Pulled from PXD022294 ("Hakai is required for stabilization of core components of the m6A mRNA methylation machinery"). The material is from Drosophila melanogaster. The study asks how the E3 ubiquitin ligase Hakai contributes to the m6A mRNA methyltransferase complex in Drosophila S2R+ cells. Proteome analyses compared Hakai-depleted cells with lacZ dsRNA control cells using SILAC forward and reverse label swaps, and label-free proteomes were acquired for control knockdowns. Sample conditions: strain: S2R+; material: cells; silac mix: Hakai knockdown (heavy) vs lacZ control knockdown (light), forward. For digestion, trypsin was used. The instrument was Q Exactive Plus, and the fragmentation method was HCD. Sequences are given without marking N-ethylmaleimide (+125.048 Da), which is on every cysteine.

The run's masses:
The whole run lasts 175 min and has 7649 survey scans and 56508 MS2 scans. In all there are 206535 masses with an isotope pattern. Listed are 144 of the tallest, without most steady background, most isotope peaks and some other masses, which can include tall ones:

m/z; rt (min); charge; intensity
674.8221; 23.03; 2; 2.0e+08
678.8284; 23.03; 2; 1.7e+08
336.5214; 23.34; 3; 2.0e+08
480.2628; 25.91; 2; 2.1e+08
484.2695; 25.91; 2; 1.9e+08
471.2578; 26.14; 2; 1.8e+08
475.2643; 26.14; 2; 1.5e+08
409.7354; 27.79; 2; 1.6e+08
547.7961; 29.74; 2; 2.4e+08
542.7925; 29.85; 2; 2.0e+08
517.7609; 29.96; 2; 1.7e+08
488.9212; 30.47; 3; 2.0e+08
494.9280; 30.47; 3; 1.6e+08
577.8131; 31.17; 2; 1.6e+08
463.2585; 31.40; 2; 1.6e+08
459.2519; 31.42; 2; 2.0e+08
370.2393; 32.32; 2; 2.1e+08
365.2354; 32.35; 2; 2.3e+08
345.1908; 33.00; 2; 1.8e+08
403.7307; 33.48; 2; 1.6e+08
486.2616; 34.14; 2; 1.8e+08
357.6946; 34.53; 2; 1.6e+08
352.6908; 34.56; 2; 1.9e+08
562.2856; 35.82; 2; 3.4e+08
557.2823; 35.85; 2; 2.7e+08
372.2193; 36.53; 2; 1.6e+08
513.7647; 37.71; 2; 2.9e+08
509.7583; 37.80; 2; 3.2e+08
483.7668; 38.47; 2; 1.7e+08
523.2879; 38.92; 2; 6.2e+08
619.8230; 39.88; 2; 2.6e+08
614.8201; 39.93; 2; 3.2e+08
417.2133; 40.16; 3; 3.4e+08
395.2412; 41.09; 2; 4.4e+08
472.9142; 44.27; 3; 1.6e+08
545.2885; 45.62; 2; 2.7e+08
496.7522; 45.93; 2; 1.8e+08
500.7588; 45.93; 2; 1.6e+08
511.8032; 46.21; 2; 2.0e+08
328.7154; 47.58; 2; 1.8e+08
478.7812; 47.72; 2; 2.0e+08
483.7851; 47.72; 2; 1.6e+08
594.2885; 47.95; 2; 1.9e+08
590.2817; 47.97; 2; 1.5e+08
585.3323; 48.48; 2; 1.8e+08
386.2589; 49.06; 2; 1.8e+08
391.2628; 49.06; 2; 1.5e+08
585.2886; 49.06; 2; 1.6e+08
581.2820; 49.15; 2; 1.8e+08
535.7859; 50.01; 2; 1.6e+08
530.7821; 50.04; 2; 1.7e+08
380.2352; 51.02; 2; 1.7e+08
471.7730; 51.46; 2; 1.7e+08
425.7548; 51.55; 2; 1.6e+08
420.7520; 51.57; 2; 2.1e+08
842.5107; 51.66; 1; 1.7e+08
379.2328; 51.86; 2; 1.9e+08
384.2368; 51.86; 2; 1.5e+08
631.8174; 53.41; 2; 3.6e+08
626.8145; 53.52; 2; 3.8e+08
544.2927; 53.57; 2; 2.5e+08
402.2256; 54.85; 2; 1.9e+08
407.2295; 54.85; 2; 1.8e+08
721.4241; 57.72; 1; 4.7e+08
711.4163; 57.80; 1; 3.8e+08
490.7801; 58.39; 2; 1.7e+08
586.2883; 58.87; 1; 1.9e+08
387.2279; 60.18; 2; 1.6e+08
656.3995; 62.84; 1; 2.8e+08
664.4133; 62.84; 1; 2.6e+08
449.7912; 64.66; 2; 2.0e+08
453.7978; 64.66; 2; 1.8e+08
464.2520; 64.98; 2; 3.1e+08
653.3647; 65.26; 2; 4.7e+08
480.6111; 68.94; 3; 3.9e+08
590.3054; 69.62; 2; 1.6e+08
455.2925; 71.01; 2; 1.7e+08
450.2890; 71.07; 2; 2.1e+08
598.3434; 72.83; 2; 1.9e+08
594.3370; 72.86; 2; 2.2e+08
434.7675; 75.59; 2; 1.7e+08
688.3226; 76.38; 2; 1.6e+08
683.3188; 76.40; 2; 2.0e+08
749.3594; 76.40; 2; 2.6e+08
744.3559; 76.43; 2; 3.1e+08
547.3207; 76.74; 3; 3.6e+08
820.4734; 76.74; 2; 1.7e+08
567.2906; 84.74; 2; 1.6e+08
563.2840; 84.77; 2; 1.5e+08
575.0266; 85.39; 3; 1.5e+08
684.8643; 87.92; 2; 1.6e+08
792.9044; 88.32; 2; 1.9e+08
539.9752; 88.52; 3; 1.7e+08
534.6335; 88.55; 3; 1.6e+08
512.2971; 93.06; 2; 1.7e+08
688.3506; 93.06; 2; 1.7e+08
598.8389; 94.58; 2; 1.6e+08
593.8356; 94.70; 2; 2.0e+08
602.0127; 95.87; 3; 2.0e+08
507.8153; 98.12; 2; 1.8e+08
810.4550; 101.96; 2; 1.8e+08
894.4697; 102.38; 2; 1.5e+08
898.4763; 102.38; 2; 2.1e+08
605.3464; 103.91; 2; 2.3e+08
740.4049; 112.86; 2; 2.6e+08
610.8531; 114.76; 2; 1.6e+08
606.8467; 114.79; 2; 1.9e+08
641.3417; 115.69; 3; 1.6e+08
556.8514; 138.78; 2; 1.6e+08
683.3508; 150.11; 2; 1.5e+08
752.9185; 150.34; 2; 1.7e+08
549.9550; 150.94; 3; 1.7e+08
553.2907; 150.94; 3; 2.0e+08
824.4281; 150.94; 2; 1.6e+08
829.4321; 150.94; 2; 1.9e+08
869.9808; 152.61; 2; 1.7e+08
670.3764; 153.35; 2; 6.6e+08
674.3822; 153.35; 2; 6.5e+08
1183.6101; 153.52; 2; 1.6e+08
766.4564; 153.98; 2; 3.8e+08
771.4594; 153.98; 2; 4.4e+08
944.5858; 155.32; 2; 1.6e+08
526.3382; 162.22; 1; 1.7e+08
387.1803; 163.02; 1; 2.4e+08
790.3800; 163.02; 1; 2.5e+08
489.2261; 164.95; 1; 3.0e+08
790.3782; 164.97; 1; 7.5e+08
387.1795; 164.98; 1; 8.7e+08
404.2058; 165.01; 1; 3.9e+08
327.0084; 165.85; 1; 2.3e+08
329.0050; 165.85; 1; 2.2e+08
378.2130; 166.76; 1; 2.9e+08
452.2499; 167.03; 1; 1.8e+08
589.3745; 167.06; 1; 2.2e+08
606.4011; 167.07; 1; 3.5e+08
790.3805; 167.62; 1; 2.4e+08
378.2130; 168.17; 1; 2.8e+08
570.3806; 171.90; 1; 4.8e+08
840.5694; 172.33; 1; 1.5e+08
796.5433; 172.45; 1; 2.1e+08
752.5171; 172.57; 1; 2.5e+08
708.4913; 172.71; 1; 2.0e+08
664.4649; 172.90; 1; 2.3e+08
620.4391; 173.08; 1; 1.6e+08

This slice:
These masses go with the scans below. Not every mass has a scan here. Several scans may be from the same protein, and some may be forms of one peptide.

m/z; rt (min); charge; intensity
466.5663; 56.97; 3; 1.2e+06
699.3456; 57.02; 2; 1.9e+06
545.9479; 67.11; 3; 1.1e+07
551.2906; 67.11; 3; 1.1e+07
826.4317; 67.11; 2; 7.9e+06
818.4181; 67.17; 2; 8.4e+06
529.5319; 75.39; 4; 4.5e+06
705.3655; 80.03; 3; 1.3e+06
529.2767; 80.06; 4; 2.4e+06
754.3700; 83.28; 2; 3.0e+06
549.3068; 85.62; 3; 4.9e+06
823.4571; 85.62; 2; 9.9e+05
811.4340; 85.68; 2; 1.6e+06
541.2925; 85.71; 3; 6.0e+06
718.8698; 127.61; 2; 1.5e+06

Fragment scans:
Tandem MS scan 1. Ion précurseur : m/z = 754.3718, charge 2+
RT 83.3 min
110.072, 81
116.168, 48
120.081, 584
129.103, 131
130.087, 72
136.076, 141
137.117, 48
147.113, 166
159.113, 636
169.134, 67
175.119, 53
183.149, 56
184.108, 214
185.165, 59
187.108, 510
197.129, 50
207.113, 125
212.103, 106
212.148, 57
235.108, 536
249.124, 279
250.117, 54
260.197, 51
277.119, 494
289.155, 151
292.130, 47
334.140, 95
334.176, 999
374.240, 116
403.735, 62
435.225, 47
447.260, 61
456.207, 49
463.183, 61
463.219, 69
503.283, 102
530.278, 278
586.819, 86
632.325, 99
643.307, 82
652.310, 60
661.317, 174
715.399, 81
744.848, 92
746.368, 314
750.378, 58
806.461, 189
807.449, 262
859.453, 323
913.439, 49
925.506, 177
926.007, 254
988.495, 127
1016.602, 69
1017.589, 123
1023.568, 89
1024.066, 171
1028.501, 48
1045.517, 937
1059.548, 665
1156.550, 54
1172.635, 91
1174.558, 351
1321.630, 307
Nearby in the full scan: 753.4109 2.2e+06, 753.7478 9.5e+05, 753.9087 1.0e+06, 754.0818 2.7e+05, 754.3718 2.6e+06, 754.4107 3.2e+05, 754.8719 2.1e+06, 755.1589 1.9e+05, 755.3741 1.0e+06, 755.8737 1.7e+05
Plausible peptides:
* SVFEGELNEENLK (confidence 99%)
Protein: Protein disulfide-isomerase (Pdi, P54399)
Marked peaks: y1 (147.113), y2 (260.197), y3 (374.240), y4 (503.283), y5 (632.325), y6 (746.368), y7 (859.453), y8 (988.495), y9 (1045.517), y10 (1174.558), y11 (1321.630), y11 2+ (661.317), b2 (187.108), b3 (334.176), b4 (463.219), y1-H2O (129.103), y1-NH3 (130.087), y10-H2O (1156.550), y11-H2O 2+ (652.310), a2 (159.113), a4 (435.225), internal-FE-CO (249.124), internal-FE (277.119), internal-FEG (334.140), internal-FEGE (463.183), immonium F (120.081)

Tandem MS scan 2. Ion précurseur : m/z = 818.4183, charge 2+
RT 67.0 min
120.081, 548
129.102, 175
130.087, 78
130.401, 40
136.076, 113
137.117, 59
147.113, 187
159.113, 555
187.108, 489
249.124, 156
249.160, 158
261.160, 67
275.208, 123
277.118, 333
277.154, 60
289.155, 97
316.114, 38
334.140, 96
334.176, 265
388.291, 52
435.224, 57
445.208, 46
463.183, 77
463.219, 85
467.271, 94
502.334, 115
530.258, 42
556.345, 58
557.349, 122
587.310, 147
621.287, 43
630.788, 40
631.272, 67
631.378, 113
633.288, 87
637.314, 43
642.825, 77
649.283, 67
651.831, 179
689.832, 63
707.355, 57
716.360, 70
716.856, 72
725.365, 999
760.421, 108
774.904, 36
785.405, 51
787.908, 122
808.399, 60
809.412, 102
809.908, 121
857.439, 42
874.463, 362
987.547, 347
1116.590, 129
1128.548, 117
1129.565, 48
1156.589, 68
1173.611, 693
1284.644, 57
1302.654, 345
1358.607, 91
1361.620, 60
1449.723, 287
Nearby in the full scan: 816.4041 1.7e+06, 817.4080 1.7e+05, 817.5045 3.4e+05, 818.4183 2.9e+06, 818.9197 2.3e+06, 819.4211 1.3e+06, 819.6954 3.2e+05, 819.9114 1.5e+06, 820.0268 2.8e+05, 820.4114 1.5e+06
Against scan 1, this peptide measures about 128.09 Da heavier. Shared peaks include that scan's b2, b3, b4 and y1. Moved by the same mass: scan 1's y2 to 388.291 (y3 here), y3 to 502.334 (y4 here), y4 to 631.378 (y5 here), y5 to 760.421 (y6 here), y6 to 874.463 (y7 here).
Plausible peptides:
* SVFEGELNEENLKK (confidence 99%)
Protein: Protein disulfide-isomerase (Pdi, P54399)
Marked peaks: y1 (147.113), y2 (275.208), y3 (388.291), y4 (502.334), y5 (631.378), y6 (760.421), y7 (874.463), y8 (987.547), y9 (1116.590), y10 (1173.611), y10 2+ (587.310), y11 (1302.654), y11 2+ (651.831), y12 (1449.723), y12 2+ (725.365), y13 2+ (774.904), b2 (187.108), b3 (334.176), b4 (463.219), b6 (649.283), b12 (1361.620), y1-H2O (129.102), y1-NH3 (130.087), y7-NH3 (857.439), y10-NH3 (1156.589), y11-H2O (1284.644), y11-H2O 2+ (642.825), y12-H2O 2+ (716.360), y12-NH3 2+ (716.856), b4-H2O (445.208), b6-H2O (631.272), a2 (159.113), a4 (435.224), a6 (621.287), parent-H2O 2+ (809.412), parent-NH3 2+ (809.908), internal-FE-CO (249.124), internal-FE (277.118), internal-EGE (316.114), internal-FEG (334.140), internal-FEGE (463.183), immonium F (120.081)

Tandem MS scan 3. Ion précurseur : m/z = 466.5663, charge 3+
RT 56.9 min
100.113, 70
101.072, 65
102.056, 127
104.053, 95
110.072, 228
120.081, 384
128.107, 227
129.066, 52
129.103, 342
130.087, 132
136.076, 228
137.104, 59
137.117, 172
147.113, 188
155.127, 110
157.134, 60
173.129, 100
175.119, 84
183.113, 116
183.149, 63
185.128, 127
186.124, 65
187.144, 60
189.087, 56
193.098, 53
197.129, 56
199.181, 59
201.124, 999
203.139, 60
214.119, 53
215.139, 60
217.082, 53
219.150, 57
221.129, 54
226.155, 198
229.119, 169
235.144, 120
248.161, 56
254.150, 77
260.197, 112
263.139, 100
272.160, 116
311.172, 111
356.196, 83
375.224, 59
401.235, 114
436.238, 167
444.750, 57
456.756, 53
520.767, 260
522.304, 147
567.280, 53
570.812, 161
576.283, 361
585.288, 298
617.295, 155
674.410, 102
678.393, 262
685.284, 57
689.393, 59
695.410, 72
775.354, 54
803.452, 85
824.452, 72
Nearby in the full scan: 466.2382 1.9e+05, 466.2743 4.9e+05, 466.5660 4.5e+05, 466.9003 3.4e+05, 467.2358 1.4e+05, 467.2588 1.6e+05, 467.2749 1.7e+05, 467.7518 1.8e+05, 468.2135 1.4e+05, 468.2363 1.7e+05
Plausible peptides:
* DLESEEAKTFTK (confidence 99%)
Protein: Protein disulfide-isomerase (Pdi, P54399)
Marked peaks: y1 (147.113), y2 (248.161), y6 (695.410), y7 (824.452), y9 2+ (520.767), y10 2+ (585.288), b2 (229.119), y1-H2O (129.103), y1-NH3 (130.087), y10-H2O 2+ (576.283), a2 (201.124), internal-ES-CO (189.087), internal-ES (217.082), immonium E (102.056), immonium F (120.081)

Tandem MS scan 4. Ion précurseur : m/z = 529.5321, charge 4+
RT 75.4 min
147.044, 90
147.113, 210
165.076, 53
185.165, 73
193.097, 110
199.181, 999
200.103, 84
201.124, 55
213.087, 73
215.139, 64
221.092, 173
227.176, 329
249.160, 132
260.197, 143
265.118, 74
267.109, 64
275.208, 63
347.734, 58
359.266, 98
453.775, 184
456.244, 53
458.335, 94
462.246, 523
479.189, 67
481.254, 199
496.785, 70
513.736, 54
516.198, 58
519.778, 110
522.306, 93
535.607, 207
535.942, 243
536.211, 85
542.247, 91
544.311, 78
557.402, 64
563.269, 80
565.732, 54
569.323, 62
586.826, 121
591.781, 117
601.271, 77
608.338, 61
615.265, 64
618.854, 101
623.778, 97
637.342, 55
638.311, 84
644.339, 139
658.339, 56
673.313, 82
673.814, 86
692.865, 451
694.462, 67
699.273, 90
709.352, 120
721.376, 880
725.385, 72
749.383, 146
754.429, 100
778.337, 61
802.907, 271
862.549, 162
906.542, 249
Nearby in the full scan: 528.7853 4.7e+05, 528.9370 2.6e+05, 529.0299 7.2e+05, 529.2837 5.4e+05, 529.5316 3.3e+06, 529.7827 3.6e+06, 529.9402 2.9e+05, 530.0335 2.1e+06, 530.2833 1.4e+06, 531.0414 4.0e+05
Plausible peptides:
* YEAKDNGVVLFKPFDDKK isolated at M+2 (confidence 75%)
Protein: Protein disulfide-isomerase (Pdi, P54399), if the peptide is right
Marked peaks: y1 (147.113), y2 (275.208), y6 (749.383), y9 2+ (569.323), y10 2+ (618.854), b7 (778.337), a2 (265.118)

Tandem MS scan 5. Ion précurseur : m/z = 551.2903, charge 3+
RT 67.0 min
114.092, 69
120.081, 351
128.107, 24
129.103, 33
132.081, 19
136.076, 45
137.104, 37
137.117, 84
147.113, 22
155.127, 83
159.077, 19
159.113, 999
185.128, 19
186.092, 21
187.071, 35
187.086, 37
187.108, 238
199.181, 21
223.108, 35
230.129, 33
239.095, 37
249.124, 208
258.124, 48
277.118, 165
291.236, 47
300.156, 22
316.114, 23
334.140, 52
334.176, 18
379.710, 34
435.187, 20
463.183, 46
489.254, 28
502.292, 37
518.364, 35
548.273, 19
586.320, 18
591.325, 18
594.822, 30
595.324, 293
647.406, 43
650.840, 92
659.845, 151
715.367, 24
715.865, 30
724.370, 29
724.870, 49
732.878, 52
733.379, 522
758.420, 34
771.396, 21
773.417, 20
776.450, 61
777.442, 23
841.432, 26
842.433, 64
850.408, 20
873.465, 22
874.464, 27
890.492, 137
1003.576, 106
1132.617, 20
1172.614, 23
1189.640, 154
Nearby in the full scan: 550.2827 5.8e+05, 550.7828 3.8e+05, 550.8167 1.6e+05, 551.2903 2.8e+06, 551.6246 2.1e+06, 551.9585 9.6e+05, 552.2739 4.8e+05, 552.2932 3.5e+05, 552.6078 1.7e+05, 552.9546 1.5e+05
Relative to scan 2, this peptide measures about 16.03 Da heavier. Shared peaks include that scan's b2 and b3. Moved by the same mass: scan 2's y2 to 291.236, y4 to 518.364, y5 to 647.406, y6 to 776.450, y7 to 890.492.
Plausible peptides:
* SVFEGELNEENLK[Label:13C(6)15N(2)]K[Label:13C(6)15N(2)] (confidence 99%)
Protein: Protein disulfide-isomerase (Pdi, P54399)
Marked peaks: y1 (155.127), y2 (291.236), y4 (518.364), y5 (647.406), y6 (776.450), y7 (890.492), y8 (1003.576), y8 2+ (502.292), y9 (1132.617), y10 (1189.640), y10 2+ (595.324), y11 2+ (659.845), y12 2+ (733.379), y12 3+ (489.254), b2 (187.108), b3 (334.176), y1-H2O (137.117), y7-NH3 (873.465), y10-NH3 (1172.614), y10-H2O 2+ (586.320), y11-H2O 2+ (650.840), y12-H2O 2+ (724.370), y12-NH3 2+ (724.870), a2 (159.113), internal-EG-CO (159.077), internal-EG (187.071), internal-FE-CO (249.124), internal-FE (277.118), internal-GEL (300.156), internal-EGE (316.114), internal-FEG (334.140), internal-FEGE (463.183), immonium F (120.081)

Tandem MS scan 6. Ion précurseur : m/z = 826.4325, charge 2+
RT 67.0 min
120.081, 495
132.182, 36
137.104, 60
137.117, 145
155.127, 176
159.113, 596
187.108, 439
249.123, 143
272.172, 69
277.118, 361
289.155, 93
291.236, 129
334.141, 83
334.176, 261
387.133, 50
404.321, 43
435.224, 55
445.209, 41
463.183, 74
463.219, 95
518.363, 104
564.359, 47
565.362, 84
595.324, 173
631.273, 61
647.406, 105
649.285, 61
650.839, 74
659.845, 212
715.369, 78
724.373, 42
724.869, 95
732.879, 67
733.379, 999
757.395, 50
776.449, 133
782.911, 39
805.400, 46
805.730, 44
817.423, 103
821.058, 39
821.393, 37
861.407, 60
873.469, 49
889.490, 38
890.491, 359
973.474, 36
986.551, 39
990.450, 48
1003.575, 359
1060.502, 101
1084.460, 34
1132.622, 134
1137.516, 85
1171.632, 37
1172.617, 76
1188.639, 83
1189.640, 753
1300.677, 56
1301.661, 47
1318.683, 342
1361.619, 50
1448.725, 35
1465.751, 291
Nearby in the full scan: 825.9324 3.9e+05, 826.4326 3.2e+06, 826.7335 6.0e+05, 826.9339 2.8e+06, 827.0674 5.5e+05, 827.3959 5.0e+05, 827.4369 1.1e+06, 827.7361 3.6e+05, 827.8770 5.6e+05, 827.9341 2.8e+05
Same neutral mass as scan 5, at another charge and at about the same time. Recurring here: scan 5's y6, y7, y8, y9, y10, y10 2+, y11 2+ and y12 2+.
Plausible peptides:
* SVFEGELNEENLK[Label:13C(6)15N(2)]K[Label:13C(6)15N(2)] (confidence 99%)
Protein: Protein disulfide-isomerase (Pdi, P54399)
Marked peaks: y1 (155.127), y2 (291.236), y3 (404.321), y4 (518.363), y5 (647.406), y6 (776.449), y7 (890.491), y8 (1003.575), y9 (1132.622), y10 (1189.640), y10 2+ (595.324), y11 (1318.683), y11 2+ (659.845), y12 (1465.751), y12 2+ (733.379), y13 2+ (782.911), b2 (187.108), b3 (334.176), b4 (463.219), b6 (649.285), b12 (1361.619), y1-H2O (137.117), y7-NH3 (873.469), y8-NH3 (986.551), y10-H2O (1171.632), y10-NH3 (1172.617), y11-H2O (1300.677), y11-NH3 (1301.661), y11-H2O 2+ (650.839), y12-NH3 (1448.725), y12-H2O 2+ (724.373), y12-NH3 2+ (724.869), b4-H2O (445.209), b6-H2O (631.273), a2 (159.113), a4 (435.224), parent-H2O 2+ (817.423), internal-FE-CO (249.123), internal-FE (277.118), internal-FEG (334.141), internal-FEGE (463.183), immonium F (120.081)

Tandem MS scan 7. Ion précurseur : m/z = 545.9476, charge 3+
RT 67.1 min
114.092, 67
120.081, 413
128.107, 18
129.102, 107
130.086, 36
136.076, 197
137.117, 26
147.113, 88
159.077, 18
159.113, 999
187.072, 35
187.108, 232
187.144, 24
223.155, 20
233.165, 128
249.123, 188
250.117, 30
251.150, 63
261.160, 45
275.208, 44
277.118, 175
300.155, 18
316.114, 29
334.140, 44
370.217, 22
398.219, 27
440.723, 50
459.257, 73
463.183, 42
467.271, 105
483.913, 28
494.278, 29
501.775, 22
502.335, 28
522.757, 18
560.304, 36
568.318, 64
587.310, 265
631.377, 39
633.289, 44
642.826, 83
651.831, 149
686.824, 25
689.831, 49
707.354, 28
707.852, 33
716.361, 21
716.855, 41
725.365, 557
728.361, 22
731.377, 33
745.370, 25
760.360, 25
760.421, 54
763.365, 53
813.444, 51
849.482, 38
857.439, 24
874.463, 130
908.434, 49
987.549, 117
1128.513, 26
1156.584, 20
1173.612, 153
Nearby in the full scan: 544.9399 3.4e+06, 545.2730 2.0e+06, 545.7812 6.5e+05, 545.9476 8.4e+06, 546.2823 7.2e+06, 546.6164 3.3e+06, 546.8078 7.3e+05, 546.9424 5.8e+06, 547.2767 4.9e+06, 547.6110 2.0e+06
The same neutral mass as scan 2, in a different charge state and at about the same time. The peaks in common include scan 2's y5, y6, y7, y8, y10, y10 2+, y11 2+ and y12 2+.
Plausible peptides:
* SVFEGELNEENLKK (confidence 99%)
Protein: Protein disulfide-isomerase (Pdi, P54399)
Marked peaks: y1 (147.113), y2 (275.208), y4 (502.335), y5 (631.377), y6 (760.421), y7 (874.463), y8 (987.549), y8 2+ (494.278), y10 (1173.612), y10 2+ (587.310), y11 2+ (651.831), y12 2+ (725.365), y12 3+ (483.913), b2 (187.108), b13 2+ (745.370), y1-H2O (129.102), y1-NH3 (130.086), y7-NH3 (857.439), y10-NH3 (1156.584), y11-H2O 2+ (642.826), y12-H2O 2+ (716.361), y12-NH3 2+ (716.855), a2 (159.113), internal-EG-CO (159.077), internal-EG (187.072), internal-FE-CO (249.123), internal-FE (277.118), internal-GEL (300.155), internal-EGE (316.114), internal-FEG (334.140), internal-FEGE (463.183), immonium F (120.081)

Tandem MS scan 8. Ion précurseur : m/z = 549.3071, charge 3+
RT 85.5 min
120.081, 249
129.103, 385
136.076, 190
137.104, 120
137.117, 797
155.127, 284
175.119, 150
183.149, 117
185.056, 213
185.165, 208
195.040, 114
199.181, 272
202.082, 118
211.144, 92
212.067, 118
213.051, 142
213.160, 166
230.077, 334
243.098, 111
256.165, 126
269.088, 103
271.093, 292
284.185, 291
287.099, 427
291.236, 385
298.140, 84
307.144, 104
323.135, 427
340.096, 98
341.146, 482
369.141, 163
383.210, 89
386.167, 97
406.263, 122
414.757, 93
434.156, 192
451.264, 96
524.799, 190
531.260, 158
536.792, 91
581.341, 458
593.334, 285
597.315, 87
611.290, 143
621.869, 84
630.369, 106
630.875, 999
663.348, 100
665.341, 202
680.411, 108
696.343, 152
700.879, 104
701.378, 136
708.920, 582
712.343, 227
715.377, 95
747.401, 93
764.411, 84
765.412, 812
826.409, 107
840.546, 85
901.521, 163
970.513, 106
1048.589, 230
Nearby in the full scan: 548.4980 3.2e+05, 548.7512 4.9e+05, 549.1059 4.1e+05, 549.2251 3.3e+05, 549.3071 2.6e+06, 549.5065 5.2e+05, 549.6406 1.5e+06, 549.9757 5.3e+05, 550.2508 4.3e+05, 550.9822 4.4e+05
Plausible peptides:
* DNGVVLFK[Label:13C(6)15N(2)]PFDDK[Label:13C(6)15N(2)]K[Label:13C(6)15N(2)] (confidence 99%)
Protein: Protein disulfide-isomerase (Pdi, P54399)
Marked peaks: y1 (155.127), y2 (291.236), y3 (406.263), y6 (765.412), y6 2+ (383.210), y7 (901.521), y7 2+ (451.264), y8 (1048.589), y8 2+ (524.799), y9 2+ (581.341), y10 2+ (630.875), y11 2+ (680.411), y12 2+ (708.920), b2 (230.077), b3 (287.099), b4 (386.167), y1-H2O (137.117), y6-H2O (747.401), y10-H2O 2+ (621.869), b2-H2O (212.067), b2-NH3 (213.051), b3-H2O (269.088), b4-NH3 (369.141), a2 (202.082), internal-VL-CO (185.165), internal-VL (213.160), internal-GVV (256.165), internal-FK[Label:13C(6)15N(2)] (284.185), internal-PFDDK[Label:13C(6)15N(2)] (611.290), immonium F (120.081)

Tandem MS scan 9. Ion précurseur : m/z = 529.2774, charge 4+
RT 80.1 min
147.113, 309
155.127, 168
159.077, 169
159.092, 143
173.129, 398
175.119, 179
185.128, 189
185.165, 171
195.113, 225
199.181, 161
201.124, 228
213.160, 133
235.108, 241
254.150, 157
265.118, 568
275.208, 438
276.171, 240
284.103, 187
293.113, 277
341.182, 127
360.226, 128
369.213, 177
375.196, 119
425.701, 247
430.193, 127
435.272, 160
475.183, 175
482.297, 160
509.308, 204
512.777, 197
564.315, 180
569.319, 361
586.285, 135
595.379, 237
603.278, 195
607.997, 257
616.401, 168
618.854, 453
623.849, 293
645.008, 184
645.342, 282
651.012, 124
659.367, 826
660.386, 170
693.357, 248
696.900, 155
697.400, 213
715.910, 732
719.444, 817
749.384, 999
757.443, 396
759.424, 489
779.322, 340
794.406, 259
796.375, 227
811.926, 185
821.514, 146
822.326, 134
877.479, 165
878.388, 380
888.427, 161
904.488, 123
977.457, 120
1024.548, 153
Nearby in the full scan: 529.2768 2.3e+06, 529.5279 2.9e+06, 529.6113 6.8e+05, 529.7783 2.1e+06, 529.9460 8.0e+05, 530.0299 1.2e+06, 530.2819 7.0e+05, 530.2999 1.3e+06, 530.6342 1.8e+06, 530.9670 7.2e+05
Plausible peptides:
* YEAKDN[Deamidated]GVVLFKPFDDKK (confidence 95%)
Protein: Protein disulfide-isomerase (Pdi, P54399)
Marked peaks: y1 (147.113), y2 (275.208), y6 (749.384), y6 2+ (375.196), y7 (877.479), y8 (1024.548), y8 2+ (512.777), y9 2+ (569.319), y10 2+ (618.854), y12 2+ (696.900), y14 2+ (811.926), y16 3+ (607.997), y17 3+ (651.012), b2 (293.113), b7 (779.322), b8 (878.388), b9 (977.457), a2 (265.118), internal-VLF (360.226), internal-AKDN[Deamidated] (430.193), internal-PFDD (475.183), internal-PFDDK (603.278), y12 2+ iso1 (697.400)

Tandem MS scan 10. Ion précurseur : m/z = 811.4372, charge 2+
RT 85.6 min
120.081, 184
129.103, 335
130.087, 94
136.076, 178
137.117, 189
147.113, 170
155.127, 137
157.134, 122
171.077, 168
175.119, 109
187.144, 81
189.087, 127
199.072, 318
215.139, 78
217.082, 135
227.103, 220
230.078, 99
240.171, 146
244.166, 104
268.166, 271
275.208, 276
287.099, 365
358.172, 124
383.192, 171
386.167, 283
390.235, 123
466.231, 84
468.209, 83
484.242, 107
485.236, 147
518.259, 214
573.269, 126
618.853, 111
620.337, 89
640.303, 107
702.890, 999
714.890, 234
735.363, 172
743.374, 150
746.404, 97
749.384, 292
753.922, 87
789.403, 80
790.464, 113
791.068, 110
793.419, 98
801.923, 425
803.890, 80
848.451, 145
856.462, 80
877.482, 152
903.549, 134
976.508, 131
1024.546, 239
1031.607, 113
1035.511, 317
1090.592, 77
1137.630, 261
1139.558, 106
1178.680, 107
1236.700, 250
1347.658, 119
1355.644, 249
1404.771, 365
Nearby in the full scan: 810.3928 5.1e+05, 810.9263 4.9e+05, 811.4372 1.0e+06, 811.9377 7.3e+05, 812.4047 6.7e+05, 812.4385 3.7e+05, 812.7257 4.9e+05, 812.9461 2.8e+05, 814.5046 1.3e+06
Against scan 8, this peptide measures about 24.04 Da lighter. Shared peaks include that scan's b2, b3 and b4. Shifted by that mass, divided by the ion's charge: scan 8's y7 to 877.482, y8 to 1024.546, y10 2+ to 618.853.
Plausible peptides:
* DNGVVLFKPFDDKK (confidence 99%)
Protein: Protein disulfide-isomerase (Pdi, P54399)
Marked peaks: y1 (147.113), y2 (275.208), y3 (390.235), y6 (749.384), y7 (877.482), y8 (1024.546), y9 (1137.630), y10 (1236.700), y10 2+ (618.853), y13 2+ (753.922), b2 (230.078), b3 (287.099), b4 (386.167), b5 (485.236), b12 (1347.658), y1-H2O (129.103), y1-NH3 (130.087), b5-NH3 (468.209), b8-NH3 (856.462), a4 (358.172), immonium F (120.081)

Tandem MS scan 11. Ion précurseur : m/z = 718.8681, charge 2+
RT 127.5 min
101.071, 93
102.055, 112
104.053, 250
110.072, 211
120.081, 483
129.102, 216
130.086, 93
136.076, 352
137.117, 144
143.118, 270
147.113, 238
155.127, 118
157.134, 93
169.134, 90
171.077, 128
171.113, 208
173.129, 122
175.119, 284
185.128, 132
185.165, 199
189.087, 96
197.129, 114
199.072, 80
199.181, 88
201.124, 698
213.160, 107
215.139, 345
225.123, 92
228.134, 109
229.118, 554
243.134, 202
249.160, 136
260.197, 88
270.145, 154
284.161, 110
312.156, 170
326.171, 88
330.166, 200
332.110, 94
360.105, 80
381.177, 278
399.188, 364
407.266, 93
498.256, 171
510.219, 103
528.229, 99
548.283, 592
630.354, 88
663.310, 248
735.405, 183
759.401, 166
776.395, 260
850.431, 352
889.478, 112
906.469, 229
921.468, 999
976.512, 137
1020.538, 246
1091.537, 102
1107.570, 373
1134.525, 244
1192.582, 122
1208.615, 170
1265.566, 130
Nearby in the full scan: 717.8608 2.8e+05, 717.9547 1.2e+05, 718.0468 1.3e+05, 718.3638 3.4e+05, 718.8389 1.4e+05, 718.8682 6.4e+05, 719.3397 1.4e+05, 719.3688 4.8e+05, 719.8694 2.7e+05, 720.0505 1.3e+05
Plausible peptides:
* DLTSVADAEQFLK (confidence 99%)
Protein: Protein disulfide-isomerase (Pdi, P54399)
Marked peaks: y1 (147.113), y2 (260.197), y3 (407.266), y6 (735.405), y7 (850.431), y8 (921.468), y9 (1020.538), y10 (1107.570), y11 (1208.615), b2 (229.118), b3 (330.166), y1-H2O (129.102), y1-NH3 (130.086), b3-H2O (312.156), b4-H2O (399.188), b5-H2O (498.256), a2 (201.124), internal-VA-CO (143.118), internal-TS-H2O (171.077), internal-VA (171.113), internal-TS (189.087), internal-LT-H2O (197.129), internal-LT (215.139), immonium Q (101.071), immonium E (102.055), immonium F (120.081)

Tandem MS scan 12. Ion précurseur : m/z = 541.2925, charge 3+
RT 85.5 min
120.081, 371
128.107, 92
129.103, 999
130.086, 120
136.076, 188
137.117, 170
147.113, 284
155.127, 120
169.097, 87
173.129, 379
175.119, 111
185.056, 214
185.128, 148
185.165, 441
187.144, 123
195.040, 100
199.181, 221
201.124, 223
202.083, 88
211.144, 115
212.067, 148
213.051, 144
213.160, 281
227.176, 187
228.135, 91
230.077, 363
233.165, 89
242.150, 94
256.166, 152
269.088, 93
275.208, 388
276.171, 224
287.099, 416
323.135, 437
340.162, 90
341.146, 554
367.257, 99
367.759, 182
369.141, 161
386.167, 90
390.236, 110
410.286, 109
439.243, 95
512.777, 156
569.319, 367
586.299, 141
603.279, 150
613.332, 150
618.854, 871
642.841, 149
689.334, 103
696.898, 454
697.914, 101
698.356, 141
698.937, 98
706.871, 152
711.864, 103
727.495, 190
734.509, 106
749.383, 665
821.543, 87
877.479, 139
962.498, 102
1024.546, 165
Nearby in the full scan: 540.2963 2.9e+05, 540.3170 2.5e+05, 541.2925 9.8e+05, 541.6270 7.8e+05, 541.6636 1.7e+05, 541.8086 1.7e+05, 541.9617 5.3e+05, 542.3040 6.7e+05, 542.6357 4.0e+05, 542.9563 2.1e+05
Same neutral mass as scan 10, in a different charge state and at about the same time. Recurring here: that scan's b4, y1, y2, y3, y6, y7, y8 and y10 2+.
Plausible peptides:
* DNGVVLFKPFDDKK (confidence 99%)
Protein: Protein disulfide-isomerase (Pdi, P54399)
Marked peaks: y1 (147.113), y2 (275.208), y3 (390.236), y6 (749.383), y7 (877.479), y7 2+ (439.243), y8 (1024.546), y8 2+ (512.777), y9 2+ (569.319), y10 2+ (618.854), y12 2+ (696.898), b2 (230.077), b3 (287.099), b4 (386.167), y1-H2O (129.103), y1-NH3 (130.086), b2-H2O (212.067), b2-NH3 (213.051), b3-H2O (269.088), b4-NH3 (369.141), a2 (202.083), internal-VL-CO (185.165), internal-VL (213.160), internal-GVV (256.166), internal-FK (276.171), internal-PFDDK (603.279), immonium F (120.081)

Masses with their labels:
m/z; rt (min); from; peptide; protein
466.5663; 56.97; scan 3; DLESEEAKTFTK; Pdi
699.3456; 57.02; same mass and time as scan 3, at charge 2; DLESEEAKTFTK; Pdi
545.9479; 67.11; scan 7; SVFEGELNEENLKK; Pdi
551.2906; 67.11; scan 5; SVFEGELNEENLK[Label:13C(6)15N(2)]K[Label:13C(6)15N(2)]; Pdi
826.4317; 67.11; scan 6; SVFEGELNEENLK[Label:13C(6)15N(2)]K[Label:13C(6)15N(2)]; Pdi
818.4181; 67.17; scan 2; SVFEGELNEENLKK; Pdi
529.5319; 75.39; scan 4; YEAKDNGVVLFKPFDDKK isolated at M+2 (uncertain); Pdi, if the peptide is right
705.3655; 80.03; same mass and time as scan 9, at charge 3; YEAKDN[Deamidated]GVVLFKPFDDKK; Pdi
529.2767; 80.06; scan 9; YEAKDN[Deamidated]GVVLFKPFDDKK; Pdi
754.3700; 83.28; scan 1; SVFEGELNEENLK; Pdi
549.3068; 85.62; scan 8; DNGVVLFK[Label:13C(6)15N(2)]PFDDK[Label:13C(6)15N(2)]K[Label:13C(6)15N(2)]; Pdi
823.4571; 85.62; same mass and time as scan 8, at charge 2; DNGVVLFK[Label:13C(6)15N(2)]PFDDK[Label:13C(6)15N(2)]K[Label:13C(6)15N(2)]; Pdi
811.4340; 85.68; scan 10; DNGVVLFKPFDDKK; Pdi
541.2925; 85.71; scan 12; DNGVVLFKPFDDKK; Pdi
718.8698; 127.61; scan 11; DLTSVADAEQFLK; Pdi

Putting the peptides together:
- Scans 1, 2, 3, 5, 6, 7, 8, 9, 10, 11 and 12: 6 peptides of Protein disulfide-isomerase (Pdi, P54399). These scans cover residues 139-151, 163-174 and 196-227 of its 496 residues. Scan 4 may belong here too.